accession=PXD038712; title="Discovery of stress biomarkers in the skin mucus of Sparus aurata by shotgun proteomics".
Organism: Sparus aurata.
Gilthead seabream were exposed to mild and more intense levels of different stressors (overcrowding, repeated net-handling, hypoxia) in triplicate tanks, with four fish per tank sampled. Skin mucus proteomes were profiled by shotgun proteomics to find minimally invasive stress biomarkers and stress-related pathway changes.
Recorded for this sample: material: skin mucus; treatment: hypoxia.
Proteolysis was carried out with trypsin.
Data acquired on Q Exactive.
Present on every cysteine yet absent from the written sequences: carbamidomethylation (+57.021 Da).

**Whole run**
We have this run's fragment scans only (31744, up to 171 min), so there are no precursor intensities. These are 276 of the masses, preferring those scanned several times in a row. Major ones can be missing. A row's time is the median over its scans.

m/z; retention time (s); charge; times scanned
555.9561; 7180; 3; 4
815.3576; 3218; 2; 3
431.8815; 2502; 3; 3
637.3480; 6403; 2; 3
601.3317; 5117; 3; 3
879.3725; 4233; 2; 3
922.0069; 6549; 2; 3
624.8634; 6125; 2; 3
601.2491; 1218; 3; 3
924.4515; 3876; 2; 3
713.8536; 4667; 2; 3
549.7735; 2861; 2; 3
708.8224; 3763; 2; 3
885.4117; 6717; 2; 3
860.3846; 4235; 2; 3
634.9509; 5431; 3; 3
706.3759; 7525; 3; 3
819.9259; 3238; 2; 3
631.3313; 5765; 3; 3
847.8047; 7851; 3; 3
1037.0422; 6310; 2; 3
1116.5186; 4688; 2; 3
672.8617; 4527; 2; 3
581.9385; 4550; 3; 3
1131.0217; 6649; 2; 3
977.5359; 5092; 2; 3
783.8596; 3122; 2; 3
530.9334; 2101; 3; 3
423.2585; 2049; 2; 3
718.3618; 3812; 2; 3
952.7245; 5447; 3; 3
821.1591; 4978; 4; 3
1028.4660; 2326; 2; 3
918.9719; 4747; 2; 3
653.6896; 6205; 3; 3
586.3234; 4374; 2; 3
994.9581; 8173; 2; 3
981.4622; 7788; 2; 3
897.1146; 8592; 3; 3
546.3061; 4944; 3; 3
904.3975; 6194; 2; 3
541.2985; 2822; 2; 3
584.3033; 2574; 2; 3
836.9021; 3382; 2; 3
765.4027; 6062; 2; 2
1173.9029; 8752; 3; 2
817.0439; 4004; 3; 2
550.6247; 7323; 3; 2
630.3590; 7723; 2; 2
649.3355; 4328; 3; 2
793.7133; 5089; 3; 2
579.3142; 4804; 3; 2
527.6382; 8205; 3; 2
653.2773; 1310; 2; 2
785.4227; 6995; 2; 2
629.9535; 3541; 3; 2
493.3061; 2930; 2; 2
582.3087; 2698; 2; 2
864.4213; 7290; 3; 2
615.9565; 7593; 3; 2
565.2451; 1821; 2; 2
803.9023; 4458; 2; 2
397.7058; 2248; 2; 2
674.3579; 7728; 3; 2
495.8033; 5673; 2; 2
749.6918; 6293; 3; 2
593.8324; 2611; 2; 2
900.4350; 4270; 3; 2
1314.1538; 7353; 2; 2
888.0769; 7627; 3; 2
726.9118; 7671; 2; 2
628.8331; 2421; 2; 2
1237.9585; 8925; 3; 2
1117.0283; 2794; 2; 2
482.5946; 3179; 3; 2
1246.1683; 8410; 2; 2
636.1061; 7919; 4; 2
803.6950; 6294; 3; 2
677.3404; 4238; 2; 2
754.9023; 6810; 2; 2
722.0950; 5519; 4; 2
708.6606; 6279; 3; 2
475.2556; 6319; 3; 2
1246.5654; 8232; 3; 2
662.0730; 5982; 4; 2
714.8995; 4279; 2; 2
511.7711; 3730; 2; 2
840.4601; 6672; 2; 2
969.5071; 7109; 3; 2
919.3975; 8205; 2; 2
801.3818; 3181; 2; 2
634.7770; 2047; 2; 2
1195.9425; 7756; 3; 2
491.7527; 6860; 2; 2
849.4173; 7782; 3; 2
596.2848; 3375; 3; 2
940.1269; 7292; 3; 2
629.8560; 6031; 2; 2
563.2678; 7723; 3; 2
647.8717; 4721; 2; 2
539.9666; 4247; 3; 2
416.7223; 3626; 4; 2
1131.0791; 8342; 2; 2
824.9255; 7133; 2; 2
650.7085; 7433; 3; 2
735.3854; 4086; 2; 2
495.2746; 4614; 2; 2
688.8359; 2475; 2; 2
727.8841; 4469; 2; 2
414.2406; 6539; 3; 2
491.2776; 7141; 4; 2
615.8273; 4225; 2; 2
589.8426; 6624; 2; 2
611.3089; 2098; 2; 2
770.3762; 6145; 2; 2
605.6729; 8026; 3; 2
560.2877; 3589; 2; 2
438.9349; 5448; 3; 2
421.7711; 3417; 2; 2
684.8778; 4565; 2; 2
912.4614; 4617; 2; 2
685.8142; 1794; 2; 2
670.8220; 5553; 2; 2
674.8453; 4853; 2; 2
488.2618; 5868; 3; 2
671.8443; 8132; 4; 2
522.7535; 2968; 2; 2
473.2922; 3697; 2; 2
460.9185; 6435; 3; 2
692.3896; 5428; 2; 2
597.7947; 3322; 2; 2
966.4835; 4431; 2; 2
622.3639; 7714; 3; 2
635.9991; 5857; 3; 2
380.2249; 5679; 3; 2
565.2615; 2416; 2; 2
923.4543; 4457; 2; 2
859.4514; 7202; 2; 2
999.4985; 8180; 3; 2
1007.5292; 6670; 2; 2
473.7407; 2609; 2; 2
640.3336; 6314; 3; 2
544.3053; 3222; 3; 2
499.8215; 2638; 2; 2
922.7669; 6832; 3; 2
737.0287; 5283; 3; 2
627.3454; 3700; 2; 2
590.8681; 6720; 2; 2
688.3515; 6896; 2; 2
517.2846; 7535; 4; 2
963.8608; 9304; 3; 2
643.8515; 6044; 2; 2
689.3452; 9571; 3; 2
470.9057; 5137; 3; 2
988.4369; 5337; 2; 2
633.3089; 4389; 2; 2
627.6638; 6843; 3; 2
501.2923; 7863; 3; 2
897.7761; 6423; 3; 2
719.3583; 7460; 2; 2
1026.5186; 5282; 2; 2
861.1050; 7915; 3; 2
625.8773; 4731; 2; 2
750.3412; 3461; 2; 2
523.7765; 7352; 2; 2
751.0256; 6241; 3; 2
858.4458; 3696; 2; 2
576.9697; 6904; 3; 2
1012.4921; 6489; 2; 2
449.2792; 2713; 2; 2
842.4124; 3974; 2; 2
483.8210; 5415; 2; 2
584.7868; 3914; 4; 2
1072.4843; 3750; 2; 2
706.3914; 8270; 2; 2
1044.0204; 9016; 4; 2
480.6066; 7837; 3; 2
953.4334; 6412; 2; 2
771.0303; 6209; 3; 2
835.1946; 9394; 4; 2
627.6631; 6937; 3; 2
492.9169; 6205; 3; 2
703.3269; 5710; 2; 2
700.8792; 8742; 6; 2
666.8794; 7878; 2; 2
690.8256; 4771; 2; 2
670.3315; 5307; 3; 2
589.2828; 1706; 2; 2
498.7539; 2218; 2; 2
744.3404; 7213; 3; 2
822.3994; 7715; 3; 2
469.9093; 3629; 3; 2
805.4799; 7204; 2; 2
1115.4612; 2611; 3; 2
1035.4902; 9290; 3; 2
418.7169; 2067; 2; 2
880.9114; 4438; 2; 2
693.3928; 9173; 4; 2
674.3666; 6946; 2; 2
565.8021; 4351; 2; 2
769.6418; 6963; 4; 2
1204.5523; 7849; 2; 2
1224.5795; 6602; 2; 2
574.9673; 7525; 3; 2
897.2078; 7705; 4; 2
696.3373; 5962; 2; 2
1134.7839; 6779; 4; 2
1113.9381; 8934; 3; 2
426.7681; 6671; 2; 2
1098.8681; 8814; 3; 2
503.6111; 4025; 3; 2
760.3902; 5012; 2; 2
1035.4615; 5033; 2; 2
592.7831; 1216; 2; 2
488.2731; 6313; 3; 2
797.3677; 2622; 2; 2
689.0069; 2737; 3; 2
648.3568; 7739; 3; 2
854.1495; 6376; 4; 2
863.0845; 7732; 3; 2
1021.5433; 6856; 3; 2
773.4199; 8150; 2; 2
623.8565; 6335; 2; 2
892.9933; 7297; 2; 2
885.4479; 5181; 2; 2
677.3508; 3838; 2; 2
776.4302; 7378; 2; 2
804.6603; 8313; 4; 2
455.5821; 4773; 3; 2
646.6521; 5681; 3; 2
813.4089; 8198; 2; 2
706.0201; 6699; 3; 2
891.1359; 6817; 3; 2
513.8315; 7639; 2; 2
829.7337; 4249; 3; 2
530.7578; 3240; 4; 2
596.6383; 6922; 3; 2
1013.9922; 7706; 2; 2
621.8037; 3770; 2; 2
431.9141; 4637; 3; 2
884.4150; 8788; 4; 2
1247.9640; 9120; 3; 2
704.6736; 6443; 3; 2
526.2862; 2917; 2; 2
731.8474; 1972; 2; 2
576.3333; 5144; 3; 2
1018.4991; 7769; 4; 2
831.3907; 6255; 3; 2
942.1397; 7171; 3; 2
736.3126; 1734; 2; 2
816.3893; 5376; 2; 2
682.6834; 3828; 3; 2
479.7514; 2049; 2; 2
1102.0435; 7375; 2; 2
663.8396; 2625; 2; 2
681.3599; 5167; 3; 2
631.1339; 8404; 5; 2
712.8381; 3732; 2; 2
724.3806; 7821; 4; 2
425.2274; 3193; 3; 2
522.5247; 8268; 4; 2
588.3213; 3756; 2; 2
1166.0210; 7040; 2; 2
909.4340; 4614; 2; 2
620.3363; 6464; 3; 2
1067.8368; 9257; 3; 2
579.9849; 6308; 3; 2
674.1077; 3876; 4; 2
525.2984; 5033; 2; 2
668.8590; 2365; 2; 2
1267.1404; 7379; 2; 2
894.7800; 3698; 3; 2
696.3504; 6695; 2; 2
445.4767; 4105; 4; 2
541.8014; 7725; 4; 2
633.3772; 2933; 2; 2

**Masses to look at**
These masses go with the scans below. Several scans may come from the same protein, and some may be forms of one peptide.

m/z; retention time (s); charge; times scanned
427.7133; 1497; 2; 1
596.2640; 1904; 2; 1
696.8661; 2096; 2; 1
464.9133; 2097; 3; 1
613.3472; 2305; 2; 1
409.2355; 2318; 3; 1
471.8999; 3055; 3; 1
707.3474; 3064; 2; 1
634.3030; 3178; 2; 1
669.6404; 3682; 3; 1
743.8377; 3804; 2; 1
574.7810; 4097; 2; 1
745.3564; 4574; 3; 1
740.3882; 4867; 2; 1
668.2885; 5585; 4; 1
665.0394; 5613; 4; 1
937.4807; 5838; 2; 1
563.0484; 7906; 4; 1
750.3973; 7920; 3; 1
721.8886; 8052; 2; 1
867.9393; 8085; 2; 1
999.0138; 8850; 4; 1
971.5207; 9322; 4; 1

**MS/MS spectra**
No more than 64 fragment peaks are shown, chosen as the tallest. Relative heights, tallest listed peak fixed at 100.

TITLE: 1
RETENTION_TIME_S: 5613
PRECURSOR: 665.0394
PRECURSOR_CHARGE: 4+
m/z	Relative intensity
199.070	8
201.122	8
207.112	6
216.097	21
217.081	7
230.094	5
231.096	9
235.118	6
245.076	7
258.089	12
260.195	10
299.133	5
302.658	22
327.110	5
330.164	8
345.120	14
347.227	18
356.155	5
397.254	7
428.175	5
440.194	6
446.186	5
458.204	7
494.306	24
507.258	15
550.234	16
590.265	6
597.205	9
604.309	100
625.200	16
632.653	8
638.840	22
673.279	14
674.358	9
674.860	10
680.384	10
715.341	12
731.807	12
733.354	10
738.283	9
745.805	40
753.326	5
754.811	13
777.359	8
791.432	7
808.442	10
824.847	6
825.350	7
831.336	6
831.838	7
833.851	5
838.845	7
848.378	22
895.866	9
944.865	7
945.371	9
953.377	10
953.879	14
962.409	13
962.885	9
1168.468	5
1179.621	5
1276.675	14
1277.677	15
Fragment ions: y5 = 604.309, b12-H2O^2 = 745.805, y5^2 = 302.658, y7 = 848.378, y3 = 347.227, b5-H2O = 625.200, y4 = 507.258, int PCS = 345.120, b11^2 = 673.279, b15-NH3^2 = 953.879, b12^2 = 754.811, y6-H2O = 715.341, int PC = 258.089, y6 = 733.354, y2 = 260.195, b15-H2O^2 = 953.377, b14-H2O^2 = 895.866, b6-H2O = 738.283, int SL = 201.122, int PCSL = 458.204, b13-H2O^2 = 838.845, b2 = 245.076, a2 = 217.081, int PC-CO = 230.094, int PCS-H2O = 327.110
Assignment: EDCTHINFRGDYWNDEPCSLK at M+1 99%
Source protein: a variant or close relative of Galactose-specific lectin nattectin-like (LOC115585363, A0A671YZV5)

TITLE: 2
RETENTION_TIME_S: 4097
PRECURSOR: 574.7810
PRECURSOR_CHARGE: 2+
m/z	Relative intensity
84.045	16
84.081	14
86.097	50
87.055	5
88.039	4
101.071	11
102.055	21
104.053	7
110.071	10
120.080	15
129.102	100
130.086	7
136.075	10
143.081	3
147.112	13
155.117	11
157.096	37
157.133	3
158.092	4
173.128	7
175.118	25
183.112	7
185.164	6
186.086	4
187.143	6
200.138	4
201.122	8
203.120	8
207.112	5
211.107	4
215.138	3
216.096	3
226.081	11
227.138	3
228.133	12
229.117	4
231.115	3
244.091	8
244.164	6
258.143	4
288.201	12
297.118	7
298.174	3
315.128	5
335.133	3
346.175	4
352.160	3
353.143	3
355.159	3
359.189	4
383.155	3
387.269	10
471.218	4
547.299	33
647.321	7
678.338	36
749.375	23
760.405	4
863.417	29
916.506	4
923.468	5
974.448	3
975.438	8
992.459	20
Fragment ions: a2 = 129.102, immonium L/I = 86.097, b2 = 157.096, y5 = 678.338, y4 = 547.299, y7 = 863.417, y1 = 175.118, y6 = 749.375, immonium E = 102.055, y8 = 992.459, immonium E-H2O = 84.045, y2 = 288.201, int EN-H2O = 226.081, y3 = 387.269, int EN = 244.091, y8-NH3 = 975.438, int VE-CO = 201.122, immonium M = 104.053, int ENA-H2O = 297.118, int ENA = 315.128, immonium N = 87.055, int VE-H2O = 211.107, b5 = 471.218, int VE = 229.117, y1-NH3 = 158.092, a3 = 258.143, int NA = 186.086, int EN-CO = 216.096, b4-NH3 = 383.155
Assignment: GVENAMCVLR 99%
Source protein: Plakophilin 3a (PKP3, A0A671U4I6)

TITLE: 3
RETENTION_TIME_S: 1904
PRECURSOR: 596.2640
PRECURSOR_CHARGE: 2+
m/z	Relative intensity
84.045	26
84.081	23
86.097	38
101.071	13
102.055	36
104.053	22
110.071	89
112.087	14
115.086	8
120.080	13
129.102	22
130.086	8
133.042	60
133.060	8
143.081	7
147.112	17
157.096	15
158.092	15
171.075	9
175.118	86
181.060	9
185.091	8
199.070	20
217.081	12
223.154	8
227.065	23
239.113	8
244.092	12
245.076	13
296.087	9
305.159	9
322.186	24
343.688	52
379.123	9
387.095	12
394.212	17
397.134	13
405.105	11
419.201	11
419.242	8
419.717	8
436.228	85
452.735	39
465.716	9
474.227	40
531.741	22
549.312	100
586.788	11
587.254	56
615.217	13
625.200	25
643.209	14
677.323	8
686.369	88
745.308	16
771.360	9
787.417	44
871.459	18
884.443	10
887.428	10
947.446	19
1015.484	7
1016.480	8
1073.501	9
Fragment ions: y4 = 549.312, immonium H = 110.071, y5 = 686.369, y1 = 175.118, y3 = 436.228, immonium C(cam) = 133.042, prec-H2O^2 = 587.254, y5^2 = 343.688, y6 = 787.417, y7^2 = 474.227, immonium L/I = 86.097, a1 = 102.055, immonium E-H2O = 84.045, b5-H2O = 625.200, y2 = 322.186, b2-H2O = 227.065, y8^2 = 531.741, y7 = 947.446, y6^2 = 394.212, y1-NH3 = 158.092, b5 = 643.209, immonium R-NH3 = 112.087, immonium F = 120.080, a5 = 615.217, b2 = 245.076, b3-H2O = 387.095, a2 = 217.081, b3 = 405.105, y3-NH3 = 419.201, y2-NH3 = 305.159, y7-NH3^2 = 465.716, int TH = 239.113
Assignment: EDCTHINFR 99%
Source protein: Galactose-specific lectin nattectin-like (LOC115585363, A0A671YZV5)

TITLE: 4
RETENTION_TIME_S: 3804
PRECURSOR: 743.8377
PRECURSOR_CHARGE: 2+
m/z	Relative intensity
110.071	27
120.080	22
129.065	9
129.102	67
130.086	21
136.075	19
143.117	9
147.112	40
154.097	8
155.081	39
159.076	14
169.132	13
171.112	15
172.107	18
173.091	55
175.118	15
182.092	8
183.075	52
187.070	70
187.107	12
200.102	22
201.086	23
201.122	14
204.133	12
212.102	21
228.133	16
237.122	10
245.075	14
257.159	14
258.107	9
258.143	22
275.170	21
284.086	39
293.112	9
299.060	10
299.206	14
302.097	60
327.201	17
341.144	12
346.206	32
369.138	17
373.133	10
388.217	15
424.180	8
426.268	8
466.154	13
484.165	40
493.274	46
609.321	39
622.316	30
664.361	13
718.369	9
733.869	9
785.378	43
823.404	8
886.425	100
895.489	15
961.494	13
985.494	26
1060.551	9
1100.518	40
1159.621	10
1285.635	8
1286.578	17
Fragment ions: y7 = 886.425, int GE = 187.070, y1-H2O = 129.102, int GED = 302.097, a2 = 173.091, b2-H2O = 183.075, y4 = 493.274, y6 = 785.378, y9 = 1100.518, b5-H2O = 484.165, y1 = 147.112, int GED-H2O = 284.086, y3 = 346.206, y5 = 622.316, y8 = 985.494, b2 = 201.086, immonium F = 120.080, y2-NH3 = 258.143, int AQ = 200.102, y2 = 275.170, y1-NH3 = 130.086, immonium Y = 136.075, int AQ-CO = 172.107, b4-H2O = 369.138, y11 = 1286.578, y2-H2O = 257.159, int VT = 201.122, int GE-CO = 159.076, int ED = 245.075, int AGED = 373.133, int AG = 129.065, b3 = 258.107, int YE = 293.112
Assignment: EAGEDVTYEFAQK 99%
Source protein: N-acyl-aliphatic-L-amino acid amidohydrolase (ACY1, A0A671YCV1)

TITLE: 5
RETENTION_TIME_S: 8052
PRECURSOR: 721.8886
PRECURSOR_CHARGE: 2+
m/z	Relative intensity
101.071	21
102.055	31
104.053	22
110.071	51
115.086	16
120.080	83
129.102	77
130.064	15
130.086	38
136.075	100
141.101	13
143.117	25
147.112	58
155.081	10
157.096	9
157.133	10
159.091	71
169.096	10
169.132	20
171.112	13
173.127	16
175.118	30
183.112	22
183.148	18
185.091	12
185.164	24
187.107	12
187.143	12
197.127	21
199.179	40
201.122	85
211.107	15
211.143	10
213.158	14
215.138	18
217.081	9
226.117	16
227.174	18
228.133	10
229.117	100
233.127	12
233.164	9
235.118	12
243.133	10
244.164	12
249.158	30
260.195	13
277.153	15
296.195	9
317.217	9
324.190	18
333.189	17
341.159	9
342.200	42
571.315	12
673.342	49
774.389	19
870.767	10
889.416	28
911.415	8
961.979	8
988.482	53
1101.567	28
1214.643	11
Fragment ions: b2 = 229.117, a2 = 201.122, y1-H2O = 129.102, immonium W = 159.091, y1 = 147.112, y8 = 988.482, y5 = 673.342, b3 = 342.200, int II-CO = 199.179, y1-NH3 = 130.086, a1 = 102.055, y7 = 889.416, y9 = 1101.567, int VI-CO = 185.164, y6 = 774.389, b3-H2O = 324.190, int II = 227.174, y2 = 333.189, b2-H2O = 211.107, int VI = 213.158, y10 = 1214.643, int PG = 155.081, int PGW = 341.159, int DT = 217.081
Assignment: EVIIVDTPGWWK 99%
Source protein: AIG1-type G domain-containing protein (A0A671YX72)

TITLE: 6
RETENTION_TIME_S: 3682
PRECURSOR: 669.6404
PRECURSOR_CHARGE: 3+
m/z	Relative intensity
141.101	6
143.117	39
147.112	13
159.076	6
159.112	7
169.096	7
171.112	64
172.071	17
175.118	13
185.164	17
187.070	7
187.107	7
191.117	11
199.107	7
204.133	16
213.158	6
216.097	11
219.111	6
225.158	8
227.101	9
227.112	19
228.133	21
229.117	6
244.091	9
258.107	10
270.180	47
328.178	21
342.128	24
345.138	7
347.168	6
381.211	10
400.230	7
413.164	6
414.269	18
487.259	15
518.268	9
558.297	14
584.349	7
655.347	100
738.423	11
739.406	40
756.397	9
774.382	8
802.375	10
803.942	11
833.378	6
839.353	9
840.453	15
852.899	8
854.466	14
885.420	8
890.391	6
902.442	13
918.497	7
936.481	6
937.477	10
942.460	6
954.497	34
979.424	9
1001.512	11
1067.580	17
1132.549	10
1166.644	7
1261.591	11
Fragment ions: b3 = 172.071, y7 = 902.442, y1 = 147.112, y8 = 1001.512, y10 = 1261.591, y9 = 1132.549, y3 = 381.211, y14^2 = 802.375, y4 = 518.268, y15^2 = 852.899, y6 = 774.382, y7-NH3 = 885.420
Assignment: GGGMTGGEVEMVQQQHSFK 90%
Source protein: Plakophilin 3a (PKP3, A0A671U4I6)
Further peaks fit a co-eluting peptide: AVVINTPNNPIGK (2+), giving b2 = 171.112, y2 = 204.133, b3 = 270.180, y4 = 414.269, y7 = 739.406, y8 = 840.453, y9 = 954.497, y10 = 1067.580, y11 = 1166.644

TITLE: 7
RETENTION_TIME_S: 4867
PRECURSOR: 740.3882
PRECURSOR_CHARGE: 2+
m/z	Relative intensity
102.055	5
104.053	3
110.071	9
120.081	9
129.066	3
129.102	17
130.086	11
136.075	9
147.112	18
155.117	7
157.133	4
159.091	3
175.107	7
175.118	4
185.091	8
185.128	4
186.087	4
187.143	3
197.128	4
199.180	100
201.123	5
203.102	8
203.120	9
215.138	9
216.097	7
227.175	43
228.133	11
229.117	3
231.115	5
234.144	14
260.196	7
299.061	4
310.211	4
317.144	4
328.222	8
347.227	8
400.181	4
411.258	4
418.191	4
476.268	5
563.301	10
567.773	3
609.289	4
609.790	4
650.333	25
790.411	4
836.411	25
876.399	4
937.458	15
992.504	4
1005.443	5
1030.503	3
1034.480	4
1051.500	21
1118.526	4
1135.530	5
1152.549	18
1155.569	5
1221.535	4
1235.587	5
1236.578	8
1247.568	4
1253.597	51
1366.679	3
Fragment ions: a2 = 199.180, y11 = 1253.597, b2 = 227.175, y6 = 650.333, y7 = 836.411, y9 = 1051.500, y1 = 147.112, y10 = 1152.549, y1-H2O = 129.102, y8 = 937.458, y2 = 234.144, y1-NH3 = 130.086, y5 = 563.301, int IT = 215.138, int TT = 203.102, int TT-H2O = 185.091, b3 = 328.222, y3 = 347.227, y11-NH3 = 1236.578, int TT-CO = 175.107, int TN = 216.097, immonium E = 102.055, y11-H2O = 1235.587, int LS = 201.123, y10-NH3 = 1135.530, y4 = 476.268, int TTNT = 418.191, y9-NH3 = 1034.480, b3-H2O = 310.211, int IT-H2O = 197.128, b4-H2O = 411.258, int TTN = 317.144, y12 = 1366.679, int IT-CO = 187.143, immonium W = 159.091, y10-H2O^2 = 567.773
Assignment: IITTNTWSSELSK 99%
Source protein: UDP-glucose 6-dehydrogenase (UGDH, A0A671TG73)
Further peaks fit a co-eluting peptide: VMELEDELQESR (2+), giving y1 = 175.118, b2 = 231.115, y7 = 876.399, y8 = 1005.443, y9 = 1118.526, y10 = 1247.568

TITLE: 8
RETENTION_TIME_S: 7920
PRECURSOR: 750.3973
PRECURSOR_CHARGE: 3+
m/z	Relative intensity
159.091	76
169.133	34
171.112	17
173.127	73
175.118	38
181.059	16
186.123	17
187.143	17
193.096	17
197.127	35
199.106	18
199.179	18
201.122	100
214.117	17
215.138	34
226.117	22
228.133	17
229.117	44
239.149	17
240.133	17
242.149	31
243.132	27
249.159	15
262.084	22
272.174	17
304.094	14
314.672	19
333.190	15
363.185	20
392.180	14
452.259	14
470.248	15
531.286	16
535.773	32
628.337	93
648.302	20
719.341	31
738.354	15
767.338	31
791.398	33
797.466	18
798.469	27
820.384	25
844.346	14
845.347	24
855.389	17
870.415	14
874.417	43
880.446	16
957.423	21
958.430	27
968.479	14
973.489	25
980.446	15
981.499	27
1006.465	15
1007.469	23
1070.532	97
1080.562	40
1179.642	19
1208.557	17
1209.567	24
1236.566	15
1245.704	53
Fragment ions: b2 = 201.122, y8 = 1070.532, immonium W = 159.091, a2 = 173.127, y6 = 874.417, b10 = 1080.562, y8^2 = 535.773, b9 = 981.499, y7 = 973.489, b11 = 1179.642, int PVFQEH = 738.354, y3 = 470.248, y2 = 333.190, y16^2 = 968.479
Assignment: SILLNSHTDVVPVFQEHWK 99%
Source protein: N-acyl-aliphatic-L-amino acid amidohydrolase (ACY1, A0A671YCV1)

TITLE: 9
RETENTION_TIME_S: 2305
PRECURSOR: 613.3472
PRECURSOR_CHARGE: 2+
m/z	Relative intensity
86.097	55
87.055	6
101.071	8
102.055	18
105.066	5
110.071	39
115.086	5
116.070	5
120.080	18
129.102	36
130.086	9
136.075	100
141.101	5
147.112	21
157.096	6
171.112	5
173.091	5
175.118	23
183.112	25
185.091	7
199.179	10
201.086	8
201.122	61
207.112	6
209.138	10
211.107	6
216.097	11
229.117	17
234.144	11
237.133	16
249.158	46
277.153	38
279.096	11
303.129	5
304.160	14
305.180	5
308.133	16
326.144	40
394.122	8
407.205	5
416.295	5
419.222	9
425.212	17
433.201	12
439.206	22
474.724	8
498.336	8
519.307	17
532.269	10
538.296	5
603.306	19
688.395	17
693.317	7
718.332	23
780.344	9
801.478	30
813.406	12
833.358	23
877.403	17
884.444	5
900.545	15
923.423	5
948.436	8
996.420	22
Fragment ions: immonium L/I = 86.097, b3 = 326.144, immonium H = 110.071, y1-H2O = 129.102, y8 = 801.478, y1 = 147.112, y7 = 688.395, y10^2 = 519.307, b4 = 425.212, b3-H2O = 308.133, y9 = 900.545, y2 = 234.144, y1-NH3 = 130.086, y4 = 419.222, immonium N = 87.055, y3 = 305.180, b4-H2O = 407.205, b5 = 538.296
Assignment: TSHVIGLVNASK 99%
Source protein: Interferon-induced protein with tetratricopeptide repeats 1-like (LOC115590993, A0A671URK2)
Further peaks fit a co-eluting peptide: EVYDDAVEER (2+), giving y1 = 175.118, b2 = 229.117, y2 = 304.160, y3 = 433.201, y4 = 532.269, y5 = 603.306, y6 = 718.332, y7 = 833.358, y8 = 996.420

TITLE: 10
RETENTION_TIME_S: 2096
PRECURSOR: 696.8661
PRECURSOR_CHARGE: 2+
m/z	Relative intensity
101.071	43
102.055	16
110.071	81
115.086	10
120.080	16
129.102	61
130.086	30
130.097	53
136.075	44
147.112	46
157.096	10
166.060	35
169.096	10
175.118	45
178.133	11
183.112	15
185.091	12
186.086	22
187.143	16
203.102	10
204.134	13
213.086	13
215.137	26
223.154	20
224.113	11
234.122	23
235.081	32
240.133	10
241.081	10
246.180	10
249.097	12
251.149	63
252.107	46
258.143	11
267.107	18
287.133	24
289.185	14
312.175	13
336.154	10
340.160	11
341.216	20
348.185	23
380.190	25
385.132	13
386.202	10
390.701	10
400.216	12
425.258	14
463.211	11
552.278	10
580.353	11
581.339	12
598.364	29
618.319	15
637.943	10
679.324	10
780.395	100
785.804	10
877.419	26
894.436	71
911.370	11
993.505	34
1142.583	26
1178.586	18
Fragment ions: y6 = 780.395, immonium H = 110.071, y7 = 894.436, y1 = 175.118, immonium Q = 101.071, y8 = 993.505, y7-NH3 = 877.419, b2 = 215.137, int ELH = 380.190, int TGQ = 287.133, y10 = 1178.586, a2 = 187.143, immonium E = 102.055, y3 = 425.258, y2 = 312.175, b4 = 400.216, y6^2 = 390.701, int TGQV = 386.202, y9-H2O^2 = 552.278
Assignment: LTGQVNPEELHR 99%
Source protein: Biliverdin reductase A (blvra, A0A671UCA6)

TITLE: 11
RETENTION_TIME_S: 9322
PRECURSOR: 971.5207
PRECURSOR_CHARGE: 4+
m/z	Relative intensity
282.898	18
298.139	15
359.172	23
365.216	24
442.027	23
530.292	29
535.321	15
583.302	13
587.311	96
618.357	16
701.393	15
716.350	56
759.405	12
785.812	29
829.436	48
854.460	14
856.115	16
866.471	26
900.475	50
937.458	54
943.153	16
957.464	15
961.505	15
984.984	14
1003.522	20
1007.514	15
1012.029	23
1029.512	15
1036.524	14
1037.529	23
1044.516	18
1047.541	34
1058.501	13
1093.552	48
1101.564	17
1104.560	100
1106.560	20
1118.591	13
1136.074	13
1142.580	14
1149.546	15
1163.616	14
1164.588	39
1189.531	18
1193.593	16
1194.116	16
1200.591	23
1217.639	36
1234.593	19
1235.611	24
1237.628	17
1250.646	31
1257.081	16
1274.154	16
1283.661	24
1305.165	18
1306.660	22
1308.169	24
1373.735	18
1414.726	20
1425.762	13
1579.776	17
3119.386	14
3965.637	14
Fragment ions: -
Assignment: no confident match
A peptide near this m/z would explain some peaks: AWGPGLEGGIVGKPAAFVVESIGTDVGVLGFAIEGPSQAK (4+), giving y5 = 530.292, y6 = 587.311, y8 = 829.436, y9 = 900.475, y10 = 1047.541, y14 = 1373.735

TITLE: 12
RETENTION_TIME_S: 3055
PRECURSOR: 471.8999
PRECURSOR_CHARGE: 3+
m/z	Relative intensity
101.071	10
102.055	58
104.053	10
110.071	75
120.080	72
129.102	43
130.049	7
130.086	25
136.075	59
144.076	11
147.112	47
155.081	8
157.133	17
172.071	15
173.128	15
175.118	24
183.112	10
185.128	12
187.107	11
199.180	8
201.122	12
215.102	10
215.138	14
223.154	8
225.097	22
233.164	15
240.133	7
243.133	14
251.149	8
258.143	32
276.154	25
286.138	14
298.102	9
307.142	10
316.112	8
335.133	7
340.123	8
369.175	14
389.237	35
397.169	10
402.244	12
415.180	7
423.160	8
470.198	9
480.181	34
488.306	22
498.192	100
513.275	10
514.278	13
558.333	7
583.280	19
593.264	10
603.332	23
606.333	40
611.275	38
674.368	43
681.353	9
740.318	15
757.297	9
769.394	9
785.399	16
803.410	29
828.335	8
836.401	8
Fragment ions: b5 = 498.192, immonium H = 110.071, immonium E = 102.055, y1 = 147.112, y1-H2O = 129.102, y6 = 674.368, b6 = 611.275, y3 = 389.237, b5-H2O = 480.181, y2-H2O = 258.143, y7 = 803.410, y1-NH3 = 130.086, y2 = 276.154, y5 = 603.332, y4 = 488.306, b2 = 225.097, a6 = 583.280, y7-H2O = 785.399, b7 = 740.318, int ADV = 286.138, int LE = 243.133, int LE-CO = 215.138, int DV-CO = 187.107, b6-H2O = 593.264, int DV = 215.102, a5 = 470.198, int EAD-H2O = 298.102, int EAD = 316.112, b4-H2O = 423.160, b3 = 340.123, int EADV = 415.180
Assignment: HSDTGLEADVLEK 99%
Source protein: Interferon-induced protein with tetratricopeptide repeats 1-like (LOC115590993, A0A671URK2)
Further peaks fit a co-eluting peptide: NGYGFINR (2+), giving b2 = 172.071, y1 = 175.118, b3 = 335.133, y3 = 402.244, y5 = 606.333, y6 = 769.394

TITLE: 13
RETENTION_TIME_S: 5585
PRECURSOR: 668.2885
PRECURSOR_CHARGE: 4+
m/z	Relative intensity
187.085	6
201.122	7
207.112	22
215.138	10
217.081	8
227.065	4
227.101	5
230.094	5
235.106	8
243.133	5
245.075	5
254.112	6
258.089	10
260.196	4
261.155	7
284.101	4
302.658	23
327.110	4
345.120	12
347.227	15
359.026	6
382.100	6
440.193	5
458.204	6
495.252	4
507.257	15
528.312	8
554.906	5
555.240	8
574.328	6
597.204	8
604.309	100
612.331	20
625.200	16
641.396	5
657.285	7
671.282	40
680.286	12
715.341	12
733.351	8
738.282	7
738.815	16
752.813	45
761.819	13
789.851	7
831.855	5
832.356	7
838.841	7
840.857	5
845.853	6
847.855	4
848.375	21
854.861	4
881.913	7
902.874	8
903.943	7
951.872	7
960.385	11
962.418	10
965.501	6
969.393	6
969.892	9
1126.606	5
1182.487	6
Fragment ions: y5 = 604.309, b12-H2O^2 = 752.813, b11-H2O^2 = 671.282, y5^2 = 302.658, y7 = 848.375, b5-H2O = 625.200, y4 = 507.257, y3 = 347.227, b12^2 = 761.819, y6-H2O = 715.341, int PCS = 345.120, b11^2 = 680.286, b15-H2O^2 = 960.385, y8 = 962.418, int PC = 258.089, b15^2 M+1 = 969.892, y6 = 733.351, a2 = 217.081, b14-H2O^2 = 902.874, int SL = 201.122, b6-H2O = 738.282, b15^2 = 969.393, b13-H2O^2 = 845.853, int PCSL = 458.204, int EP = 227.101, int PC-CO = 230.094, b2 = 245.075, y2 = 260.196, b2-H2O = 227.065, int PCS-H2O = 327.110, b13^2 = 854.861
Assignment: EDCTHINFRGEYWNDEPCSLK 99%
Source protein: Galactose-specific lectin nattectin-like (LOC115585363, A0A671YZV5)

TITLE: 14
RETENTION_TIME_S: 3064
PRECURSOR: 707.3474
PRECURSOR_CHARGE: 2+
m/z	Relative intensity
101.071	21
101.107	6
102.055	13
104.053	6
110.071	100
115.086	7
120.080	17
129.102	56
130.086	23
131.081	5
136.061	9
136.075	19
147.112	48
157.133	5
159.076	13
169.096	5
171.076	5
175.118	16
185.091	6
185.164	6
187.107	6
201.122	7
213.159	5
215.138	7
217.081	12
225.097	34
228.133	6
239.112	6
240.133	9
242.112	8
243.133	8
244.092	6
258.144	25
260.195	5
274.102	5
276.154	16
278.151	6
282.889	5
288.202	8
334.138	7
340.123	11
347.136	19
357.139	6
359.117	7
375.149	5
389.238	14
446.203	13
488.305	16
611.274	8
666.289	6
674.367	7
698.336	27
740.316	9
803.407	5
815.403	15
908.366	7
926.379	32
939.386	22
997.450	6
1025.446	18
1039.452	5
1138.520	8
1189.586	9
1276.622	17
Same neutral mass as scan 12, in a different charge state and at about the same time. The peaks in common include scan 12's b6, b7, y1, y2, y3, y4, y6 and y7.
Fragment ions: immonium H = 110.071, y1-H2O = 129.102, y1 = 147.112, b2 = 225.097, b9 = 926.379, prec-H2O^2 = 698.336, y2-H2O = 258.144, y1-NH3 = 130.086, b10 = 1025.446, y12 = 1276.622, y2 = 276.154, y4 = 488.305, y3 = 389.238, immonium E = 102.055, int TG = 159.076, int DT = 217.081, b3 = 340.123, y11 = 1189.586, b7 = 740.316, b11 = 1138.520, b6 = 611.274, int LE = 243.133, b9-H2O = 908.366, y6 = 674.367, int LE-CO = 215.138, immonium K = 101.107, a10 = 997.450, int VL-CO = 185.164, int TG-CO = 131.081, y7 = 803.407, int VL = 213.159, int DTG = 274.102
Assignment: HSDTGLEADVLEK 99%
Source protein: Interferon-induced protein with tetratricopeptide repeats 1-like (LOC115590993, A0A671URK2)

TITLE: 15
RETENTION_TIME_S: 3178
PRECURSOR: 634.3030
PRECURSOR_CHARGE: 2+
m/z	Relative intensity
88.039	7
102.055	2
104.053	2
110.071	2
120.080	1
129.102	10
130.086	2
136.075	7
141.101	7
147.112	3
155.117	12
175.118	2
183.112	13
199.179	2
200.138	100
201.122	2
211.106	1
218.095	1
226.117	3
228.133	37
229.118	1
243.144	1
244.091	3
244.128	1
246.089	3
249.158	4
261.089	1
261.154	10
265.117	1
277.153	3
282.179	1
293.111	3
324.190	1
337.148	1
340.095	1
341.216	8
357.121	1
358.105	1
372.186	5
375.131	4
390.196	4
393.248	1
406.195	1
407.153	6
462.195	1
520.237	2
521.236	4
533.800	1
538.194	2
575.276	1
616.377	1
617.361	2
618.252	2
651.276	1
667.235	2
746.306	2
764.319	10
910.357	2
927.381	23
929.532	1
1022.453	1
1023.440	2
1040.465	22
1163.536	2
Fragment ions: a2 = 200.138, b2 = 228.133, y7 = 927.381, y8 = 1040.465, y6 = 764.319, y1-H2O = 129.102, y2 = 261.154, b3 = 341.216, immonium Y = 136.075, int YEN = 407.153, y3-H2O = 372.186, int IY-CO = 249.158, y3 = 390.196, y4 = 521.236, int ENM = 375.131, y1 = 147.112, int EN = 244.091, int IY = 277.153, int YE = 293.111, int NM = 246.089, y6-H2O = 746.306, y8-NH3 = 1023.440, immonium M = 104.053, int YENM = 538.194, int IYEN = 520.237, y1-NH3 = 130.086, y5-NH3 = 618.252, y7-NH3 = 910.357, immonium E = 102.055, y2-NH3 = 244.128, int IYE = 406.195, int ENM-H2O = 357.121, b2-NH3 = 211.106, b3-NH3 = 324.190, int ME = 261.089, int YE-CO = 265.117, y8-H2O = 1022.453, int NM-CO = 218.095, y2-H2O = 243.144
Assignment: NIIYENMENK 99%
Source protein: Plakophilin 3a (PKP3, A0A671U4I6)

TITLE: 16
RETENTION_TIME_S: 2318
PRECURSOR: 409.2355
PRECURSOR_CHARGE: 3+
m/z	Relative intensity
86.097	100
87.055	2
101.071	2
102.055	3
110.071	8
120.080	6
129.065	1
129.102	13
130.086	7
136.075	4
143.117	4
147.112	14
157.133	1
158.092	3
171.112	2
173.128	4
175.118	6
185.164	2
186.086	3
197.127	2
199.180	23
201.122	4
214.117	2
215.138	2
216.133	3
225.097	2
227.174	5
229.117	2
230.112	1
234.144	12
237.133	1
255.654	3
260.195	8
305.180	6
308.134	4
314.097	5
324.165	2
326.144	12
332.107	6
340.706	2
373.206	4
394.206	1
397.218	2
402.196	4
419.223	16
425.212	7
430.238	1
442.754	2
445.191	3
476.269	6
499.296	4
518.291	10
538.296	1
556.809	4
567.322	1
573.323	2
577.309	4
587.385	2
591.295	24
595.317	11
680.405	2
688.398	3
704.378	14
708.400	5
Same neutral mass as scan 9, at another charge and at about the same time. Recurring here: scan 9's b3, b4, b5, y1, y2, y3, y4 and y7.
Fragment ions: immonium L/I = 86.097, y4 = 419.223, y1 = 147.112, y1-H2O = 129.102, b3 = 326.144, y2 = 234.144, b6 = 595.317, y5 = 518.291, immonium H = 110.071, y1-NH3 = 130.086, b4 = 425.212, y3 = 305.180, b7 = 708.400, int IG-CO = 143.117, y4-NH3 = 402.196, b6-H2O = 577.309, b3-H2O = 308.134, int NA = 186.086, y7 = 688.398, int NA-CO = 158.092, y2-H2O = 216.133, int SH = 225.097, immonium N = 87.055, int VN = 214.117, a4 = 397.218, int IG = 171.112, a7 = 680.405, int SHV = 324.165, int HV = 237.133, a6 = 567.322, b5 = 538.296
Assignment: TSHVIGLVNASK 99%
Source protein: Interferon-induced protein with tetratricopeptide repeats 1-like (LOC115590993, A0A671URK2)

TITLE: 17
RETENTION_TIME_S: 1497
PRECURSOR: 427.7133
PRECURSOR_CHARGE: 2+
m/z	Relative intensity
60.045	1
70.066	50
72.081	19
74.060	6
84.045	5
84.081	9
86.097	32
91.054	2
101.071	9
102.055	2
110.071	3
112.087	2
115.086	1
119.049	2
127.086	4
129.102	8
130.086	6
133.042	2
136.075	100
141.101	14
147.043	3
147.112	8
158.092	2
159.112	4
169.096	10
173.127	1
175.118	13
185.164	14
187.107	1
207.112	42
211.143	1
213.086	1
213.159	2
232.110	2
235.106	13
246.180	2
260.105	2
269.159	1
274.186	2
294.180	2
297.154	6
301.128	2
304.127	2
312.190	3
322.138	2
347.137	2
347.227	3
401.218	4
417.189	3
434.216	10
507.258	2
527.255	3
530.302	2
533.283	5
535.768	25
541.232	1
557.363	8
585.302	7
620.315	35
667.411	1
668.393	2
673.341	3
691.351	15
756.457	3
Fragment ions: immonium Y = 136.075, a2 = 207.112, y5 = 620.315, immonium V = 72.081, y6 = 691.351, y1 = 175.118, b2 = 235.106, int SV-H2O = 169.096, y3 = 434.216, y4 = 533.283, int SV-CO = 159.112, y3-NH3 = 417.189, y6-H2O = 673.341, y2 = 274.186, immonium C(cam) = 133.042, y1-NH3 = 158.092, int SVC = 347.137, immonium R-NH3 = 112.087, b3-H2O = 304.127, int VC = 260.105, int VC-CO = 232.110, b3 = 322.138, int SV = 187.107, immonium S = 60.045
Assignment: YASVCVR 99%
Source protein: Galactose-specific lectin nattectin-like (LOC115585363, A0A671YZV5)

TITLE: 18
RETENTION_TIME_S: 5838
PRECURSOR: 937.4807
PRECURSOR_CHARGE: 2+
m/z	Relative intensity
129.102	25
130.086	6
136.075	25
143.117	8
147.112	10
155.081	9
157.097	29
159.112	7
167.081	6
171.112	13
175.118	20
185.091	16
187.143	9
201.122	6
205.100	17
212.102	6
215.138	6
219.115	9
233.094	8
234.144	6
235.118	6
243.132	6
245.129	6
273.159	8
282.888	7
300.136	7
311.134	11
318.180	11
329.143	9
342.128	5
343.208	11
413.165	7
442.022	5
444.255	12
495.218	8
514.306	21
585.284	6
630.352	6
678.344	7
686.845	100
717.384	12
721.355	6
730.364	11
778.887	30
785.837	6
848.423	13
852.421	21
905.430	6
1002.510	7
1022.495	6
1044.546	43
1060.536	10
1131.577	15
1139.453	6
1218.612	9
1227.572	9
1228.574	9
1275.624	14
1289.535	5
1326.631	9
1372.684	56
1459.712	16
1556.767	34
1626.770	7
Fragment ions: y14^2 = 686.845, y14 = 1372.684, y10 = 1044.546, y16 = 1556.767, y16^2 = 778.887, int PS-CO = 157.097, y17^2 = 852.421, y1 = 175.118, int PS = 185.091, y15 = 1459.712, y11 = 1131.577, y13 = 1275.624, y8 = 848.423, b2 = 171.112, y7 = 717.384, y4 = 444.255, y15^2 = 730.364, b3 = 318.180, y3 = 343.208, y12 = 1218.612, int PG = 155.081, int SPGS = 329.143, a2 = 143.117, y15-H2O^2 = 721.355, int VT = 201.122, y6 = 630.352, int PS-H2O = 167.081, int FP = 245.129
Assignment: VAFPSPGSSPVMSSVTPAR 99%
Source protein: Nuclear pore complex protein (NUP107, A0A671YE22)

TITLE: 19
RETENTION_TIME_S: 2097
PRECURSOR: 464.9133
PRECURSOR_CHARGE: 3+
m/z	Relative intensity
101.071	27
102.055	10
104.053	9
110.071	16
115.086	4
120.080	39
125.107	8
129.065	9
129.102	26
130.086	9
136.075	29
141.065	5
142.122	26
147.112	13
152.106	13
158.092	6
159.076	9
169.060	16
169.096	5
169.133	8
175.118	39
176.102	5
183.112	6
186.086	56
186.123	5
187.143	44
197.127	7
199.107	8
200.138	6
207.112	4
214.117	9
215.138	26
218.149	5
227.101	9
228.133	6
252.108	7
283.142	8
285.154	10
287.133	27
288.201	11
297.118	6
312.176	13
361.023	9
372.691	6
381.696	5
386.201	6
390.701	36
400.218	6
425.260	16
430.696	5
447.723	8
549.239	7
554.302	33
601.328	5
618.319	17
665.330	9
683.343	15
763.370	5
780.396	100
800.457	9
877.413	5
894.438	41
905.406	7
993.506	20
Same neutral mass as scan 10, in a different charge state and at about the same time. Recurring here: scan 10's b4, y1, y2, y3, y6, y6^2, y7 and y8.
Fragment ions: y6 = 780.396, int GQ = 186.086, a2 = 187.143, y7 = 894.438, y1 = 175.118, y6^2 = 390.701, y4 = 554.302, immonium Q = 101.071, int TGQ = 287.133, b2 = 215.138, y8 = 993.506, y3 = 425.260, immonium H = 110.071, y5 = 683.343, y2 = 312.176, immonium E = 102.055, int GQV = 285.154, int TG = 159.076, int PE = 227.101, int VN = 214.117, y5-H2O = 665.330, int PE-CO = 199.107, y7^2 = 447.723, b2-H2O = 197.127, int TGQV = 386.201, b4 = 400.218, int QV-CO = 200.138, y1-NH3 = 158.092, int QV = 228.133, y7-NH3 = 877.413, y6-NH3 = 763.370, y6-H2O^2 = 381.696, int TG-H2O = 141.065, int VN-CO = 186.123
Assignment: LTGQVNPEELHR 99%
Source protein: Biliverdin reductase A (blvra, A0A671UCA6)

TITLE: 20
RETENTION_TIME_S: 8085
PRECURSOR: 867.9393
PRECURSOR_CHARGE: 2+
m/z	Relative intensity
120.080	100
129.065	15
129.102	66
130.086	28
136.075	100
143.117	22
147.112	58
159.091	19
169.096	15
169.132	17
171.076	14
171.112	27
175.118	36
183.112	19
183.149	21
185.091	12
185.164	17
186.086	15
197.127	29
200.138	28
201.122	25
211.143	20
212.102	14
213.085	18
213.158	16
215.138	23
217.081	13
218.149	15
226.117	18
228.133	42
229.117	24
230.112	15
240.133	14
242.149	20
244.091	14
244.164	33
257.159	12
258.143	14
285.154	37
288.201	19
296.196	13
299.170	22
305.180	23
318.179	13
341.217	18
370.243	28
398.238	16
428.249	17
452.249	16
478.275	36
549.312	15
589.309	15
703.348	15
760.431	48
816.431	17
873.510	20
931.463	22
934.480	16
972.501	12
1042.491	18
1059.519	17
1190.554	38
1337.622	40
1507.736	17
Fragment ions: immonium F = 120.080, y1-H2O = 129.102, y1 = 147.112, b3 = 228.133, y11 = 1337.622, y10 = 1190.554, b4 = 285.154, a5 = 370.243, a3 = 200.138, y1-NH3 = 130.086, y2-NH3 = 201.122, y3 = 305.180, y8 = 931.463, int AVGL = 341.217, y9-NH3 = 1042.491, y9 = 1059.519, y7 = 816.431, y13 = 1507.736, y4 = 452.249, b5 = 398.238, y5 = 589.309, y2 = 218.149, y6 = 703.348, b2 = 129.065, int GLF = 318.179, a4 = 257.159
Assignment: GAVGLFMQDLNHFSAK 99%
Source protein: Biliverdin reductase A (blvra, A0A671UCA6)

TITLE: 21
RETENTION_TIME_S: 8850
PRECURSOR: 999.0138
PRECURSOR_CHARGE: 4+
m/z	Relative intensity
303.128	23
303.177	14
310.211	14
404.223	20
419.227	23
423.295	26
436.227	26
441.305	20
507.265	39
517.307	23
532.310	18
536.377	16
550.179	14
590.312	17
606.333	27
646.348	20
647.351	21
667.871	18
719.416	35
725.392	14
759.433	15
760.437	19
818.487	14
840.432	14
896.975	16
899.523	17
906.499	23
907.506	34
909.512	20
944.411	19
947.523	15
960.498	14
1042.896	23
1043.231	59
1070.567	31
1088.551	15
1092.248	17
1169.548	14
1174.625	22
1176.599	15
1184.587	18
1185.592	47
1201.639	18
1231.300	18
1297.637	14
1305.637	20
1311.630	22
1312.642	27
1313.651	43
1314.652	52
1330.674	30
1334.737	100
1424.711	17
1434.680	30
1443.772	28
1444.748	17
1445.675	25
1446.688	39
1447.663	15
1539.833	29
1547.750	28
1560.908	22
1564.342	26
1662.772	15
Fragment ions: y13 = 1334.737, y30^3 M+1 = 1043.231, b3 = 303.128, y30^3 = 1042.896, y15 = 1560.908, y26^3 = 909.512, y13^2 = 667.871, y7 = 725.392
Assignment: SQSSNDTFPTAMHIAAATEVHHVLLPGLQTLHDALAAK 60%; alternatively something else 40%
Source protein: Fumarate hydratase, mitochondrial (FH, A0A671VNF3), if the peptide is right

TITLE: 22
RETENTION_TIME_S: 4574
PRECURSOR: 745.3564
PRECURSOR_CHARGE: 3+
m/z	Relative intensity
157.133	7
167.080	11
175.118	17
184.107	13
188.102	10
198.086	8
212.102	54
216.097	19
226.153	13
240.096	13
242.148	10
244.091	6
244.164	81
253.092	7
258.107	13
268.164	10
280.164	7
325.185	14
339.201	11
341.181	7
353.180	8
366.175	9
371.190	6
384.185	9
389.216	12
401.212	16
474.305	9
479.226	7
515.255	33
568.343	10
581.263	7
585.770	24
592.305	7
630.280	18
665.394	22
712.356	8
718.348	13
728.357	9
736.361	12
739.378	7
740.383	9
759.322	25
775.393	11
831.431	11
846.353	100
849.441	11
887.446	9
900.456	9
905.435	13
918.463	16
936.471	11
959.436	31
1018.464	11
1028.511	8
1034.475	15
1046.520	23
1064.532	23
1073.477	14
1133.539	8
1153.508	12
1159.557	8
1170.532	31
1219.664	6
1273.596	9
Fragment ions: y7 = 846.353, int PN = 212.102, y4 = 515.255, y8 = 959.436, y10 = 1170.532, y6 = 759.322, y10^2 = 585.770, b9 = 1064.532, b9-H2O = 1046.520, int SQ = 216.097, y5 = 630.280, y1 = 175.118, b8-H2O = 918.463, y3 = 401.212, int PNI = 325.185, y9 = 1073.477, b2-H2O = 240.096, int PN-CO = 184.107, b2 = 258.107, b6-H2O = 718.348, b6 = 736.361, y10-NH3 = 1153.508, b7-H2O = 831.431, b7 = 849.441, b8 = 936.471, int SQ-CO = 188.102, int QI = 242.148, int IHD = 366.175, y3-NH3 = 384.185, b3-H2O = 353.180, int SQ-H2O = 198.086, int HD = 253.092, b3 = 371.190
Assignment: EQIIHDLSQPNISEDNPER 90%
Source protein: UDP-glucose 6-dehydrogenase (UGDH, A0A671TG73)

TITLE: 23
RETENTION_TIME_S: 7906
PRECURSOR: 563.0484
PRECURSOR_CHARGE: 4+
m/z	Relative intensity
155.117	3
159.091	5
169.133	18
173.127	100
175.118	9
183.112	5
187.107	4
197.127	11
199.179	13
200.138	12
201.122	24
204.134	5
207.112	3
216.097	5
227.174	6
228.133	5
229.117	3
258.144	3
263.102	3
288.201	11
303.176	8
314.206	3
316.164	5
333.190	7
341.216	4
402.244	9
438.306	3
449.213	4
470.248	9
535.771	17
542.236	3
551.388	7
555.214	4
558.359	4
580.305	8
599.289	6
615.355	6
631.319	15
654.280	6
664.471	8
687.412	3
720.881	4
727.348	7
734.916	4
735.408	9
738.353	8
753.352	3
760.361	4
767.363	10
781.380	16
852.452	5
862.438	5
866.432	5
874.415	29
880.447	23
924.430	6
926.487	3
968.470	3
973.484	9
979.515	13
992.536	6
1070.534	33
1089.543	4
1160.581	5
Same neutral mass as scan 8, in a different charge state and at about the same time. Recurring here: that scan's b2, y2, y3, y6, y7, y8 and y8^2.
Fragment ions: a2 = 173.127, y8 = 1070.534, y6 = 874.415, b2 = 201.122, int VP-CO = 169.133, y8^2 = 535.771, int IL-CO = 199.179, int LN-CO = 200.138, int VP = 197.127, y7 = 973.484, y3 = 470.248, int PVFQEH = 738.353, y5 = 727.348, y2 = 333.190, y4 = 599.289, int IL = 227.174, int LN = 228.133, immonium W = 159.091, b2-H2O = 183.112, y2-NH3 = 316.164, int LLN = 341.216, int FQEH = 542.236, b3 = 314.206
Assignment: SILLNSHTDVVPVFQEHWK 99%
Source protein: N-acyl-aliphatic-L-amino acid amidohydrolase (ACY1, A0A671YCV1)

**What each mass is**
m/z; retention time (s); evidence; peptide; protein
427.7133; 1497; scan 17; YASVCVR; Galactose-specific lectin nattectin-like (A0A671YZV5)
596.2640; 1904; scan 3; EDCTHINFR; Galactose-specific lectin nattectin-like (A0A671YZV5)
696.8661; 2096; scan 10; LTGQVNPEELHR; blvra
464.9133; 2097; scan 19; LTGQVNPEELHR; blvra
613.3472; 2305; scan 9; TSHVIGLVNASK; Interferon-induced protein with tetratricopeptide repeats 1-like (A0A671URK2)
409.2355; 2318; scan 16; TSHVIGLVNASK; Interferon-induced protein with tetratricopeptide repeats 1-like (A0A671URK2)
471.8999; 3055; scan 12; HSDTGLEADVLEK; Interferon-induced protein with tetratricopeptide repeats 1-like (A0A671URK2)
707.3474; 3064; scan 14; HSDTGLEADVLEK; Interferon-induced protein with tetratricopeptide repeats 1-like (A0A671URK2)
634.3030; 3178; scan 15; NIIYENMENK; PKP3
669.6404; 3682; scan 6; GGGMTGGEVEMVQQQHSFK; PKP3
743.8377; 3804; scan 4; EAGEDVTYEFAQK; ACY1
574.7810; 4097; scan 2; GVENAMCVLR; PKP3
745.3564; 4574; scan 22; EQIIHDLSQPNISEDNPER; UGDH
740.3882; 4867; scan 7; IITTNTWSSELSK; UGDH
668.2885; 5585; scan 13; EDCTHINFRGEYWNDEPCSLK; Galactose-specific lectin nattectin-like (A0A671YZV5)
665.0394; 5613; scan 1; EDCTHINFRGDYWNDEPCSLK at M+1; a variant or close relative of Galactose-specific lectin nattectin-like (A0A671YZV5)
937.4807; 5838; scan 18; VAFPSPGSSPVMSSVTPAR; NUP107
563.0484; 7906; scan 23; SILLNSHTDVVPVFQEHWK; ACY1
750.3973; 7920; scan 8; SILLNSHTDVVPVFQEHWK; ACY1
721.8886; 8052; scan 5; EVIIVDTPGWWK; AIG1-type G domain-containing protein (A0A671YX72)
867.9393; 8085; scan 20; GAVGLFMQDLNHFSAK; blvra
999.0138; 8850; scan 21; SQSSNDTFPTAMHIAAATEVHHVLLPGLQTLHDALAAK (uncertain); Fumarate hydratase, mitochondrial (A0A671VNF3), if the peptide is right
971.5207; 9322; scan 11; unknown; -

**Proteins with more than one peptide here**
- Scans 1, 3, 13 and 17: 4 peptides of Galactose-specific lectin nattectin-like (LOC115585363, A0A671YZV5) or of its close relatives.
- Scans 2, 6 and 15: 3 peptides of Plakophilin 3a (PKP3, A0A671U4I6). These scans cover residues 245-263, 436-445 and 573-582 of its 847 residues.
- Scans 4, 8 and 23: 2 peptides of N-acyl-aliphatic-L-amino acid amidohydrolase (ACY1, A0A671YCV1). These scans cover residues 156-174 and 378-390 of its 490 residues.
- Scans 7 and 22: 2 peptides of UDP-glucose 6-dehydrogenase (UGDH, A0A671TG73). These scans cover residues 208-220 and 374-392 of its 496 residues.
- Scans 9, 12, 14 and 16: 2 peptides of Interferon-induced protein with tetratricopeptide repeats 1-like (LOC115590993, A0A671URK2). These scans cover residues 177-201 of its 436 residues.
- Scans 10, 19 and 20: 2 peptides of Biliverdin reductase A (blvra, A0A671UCA6). These scans cover residues 241-268 of its 289 residues.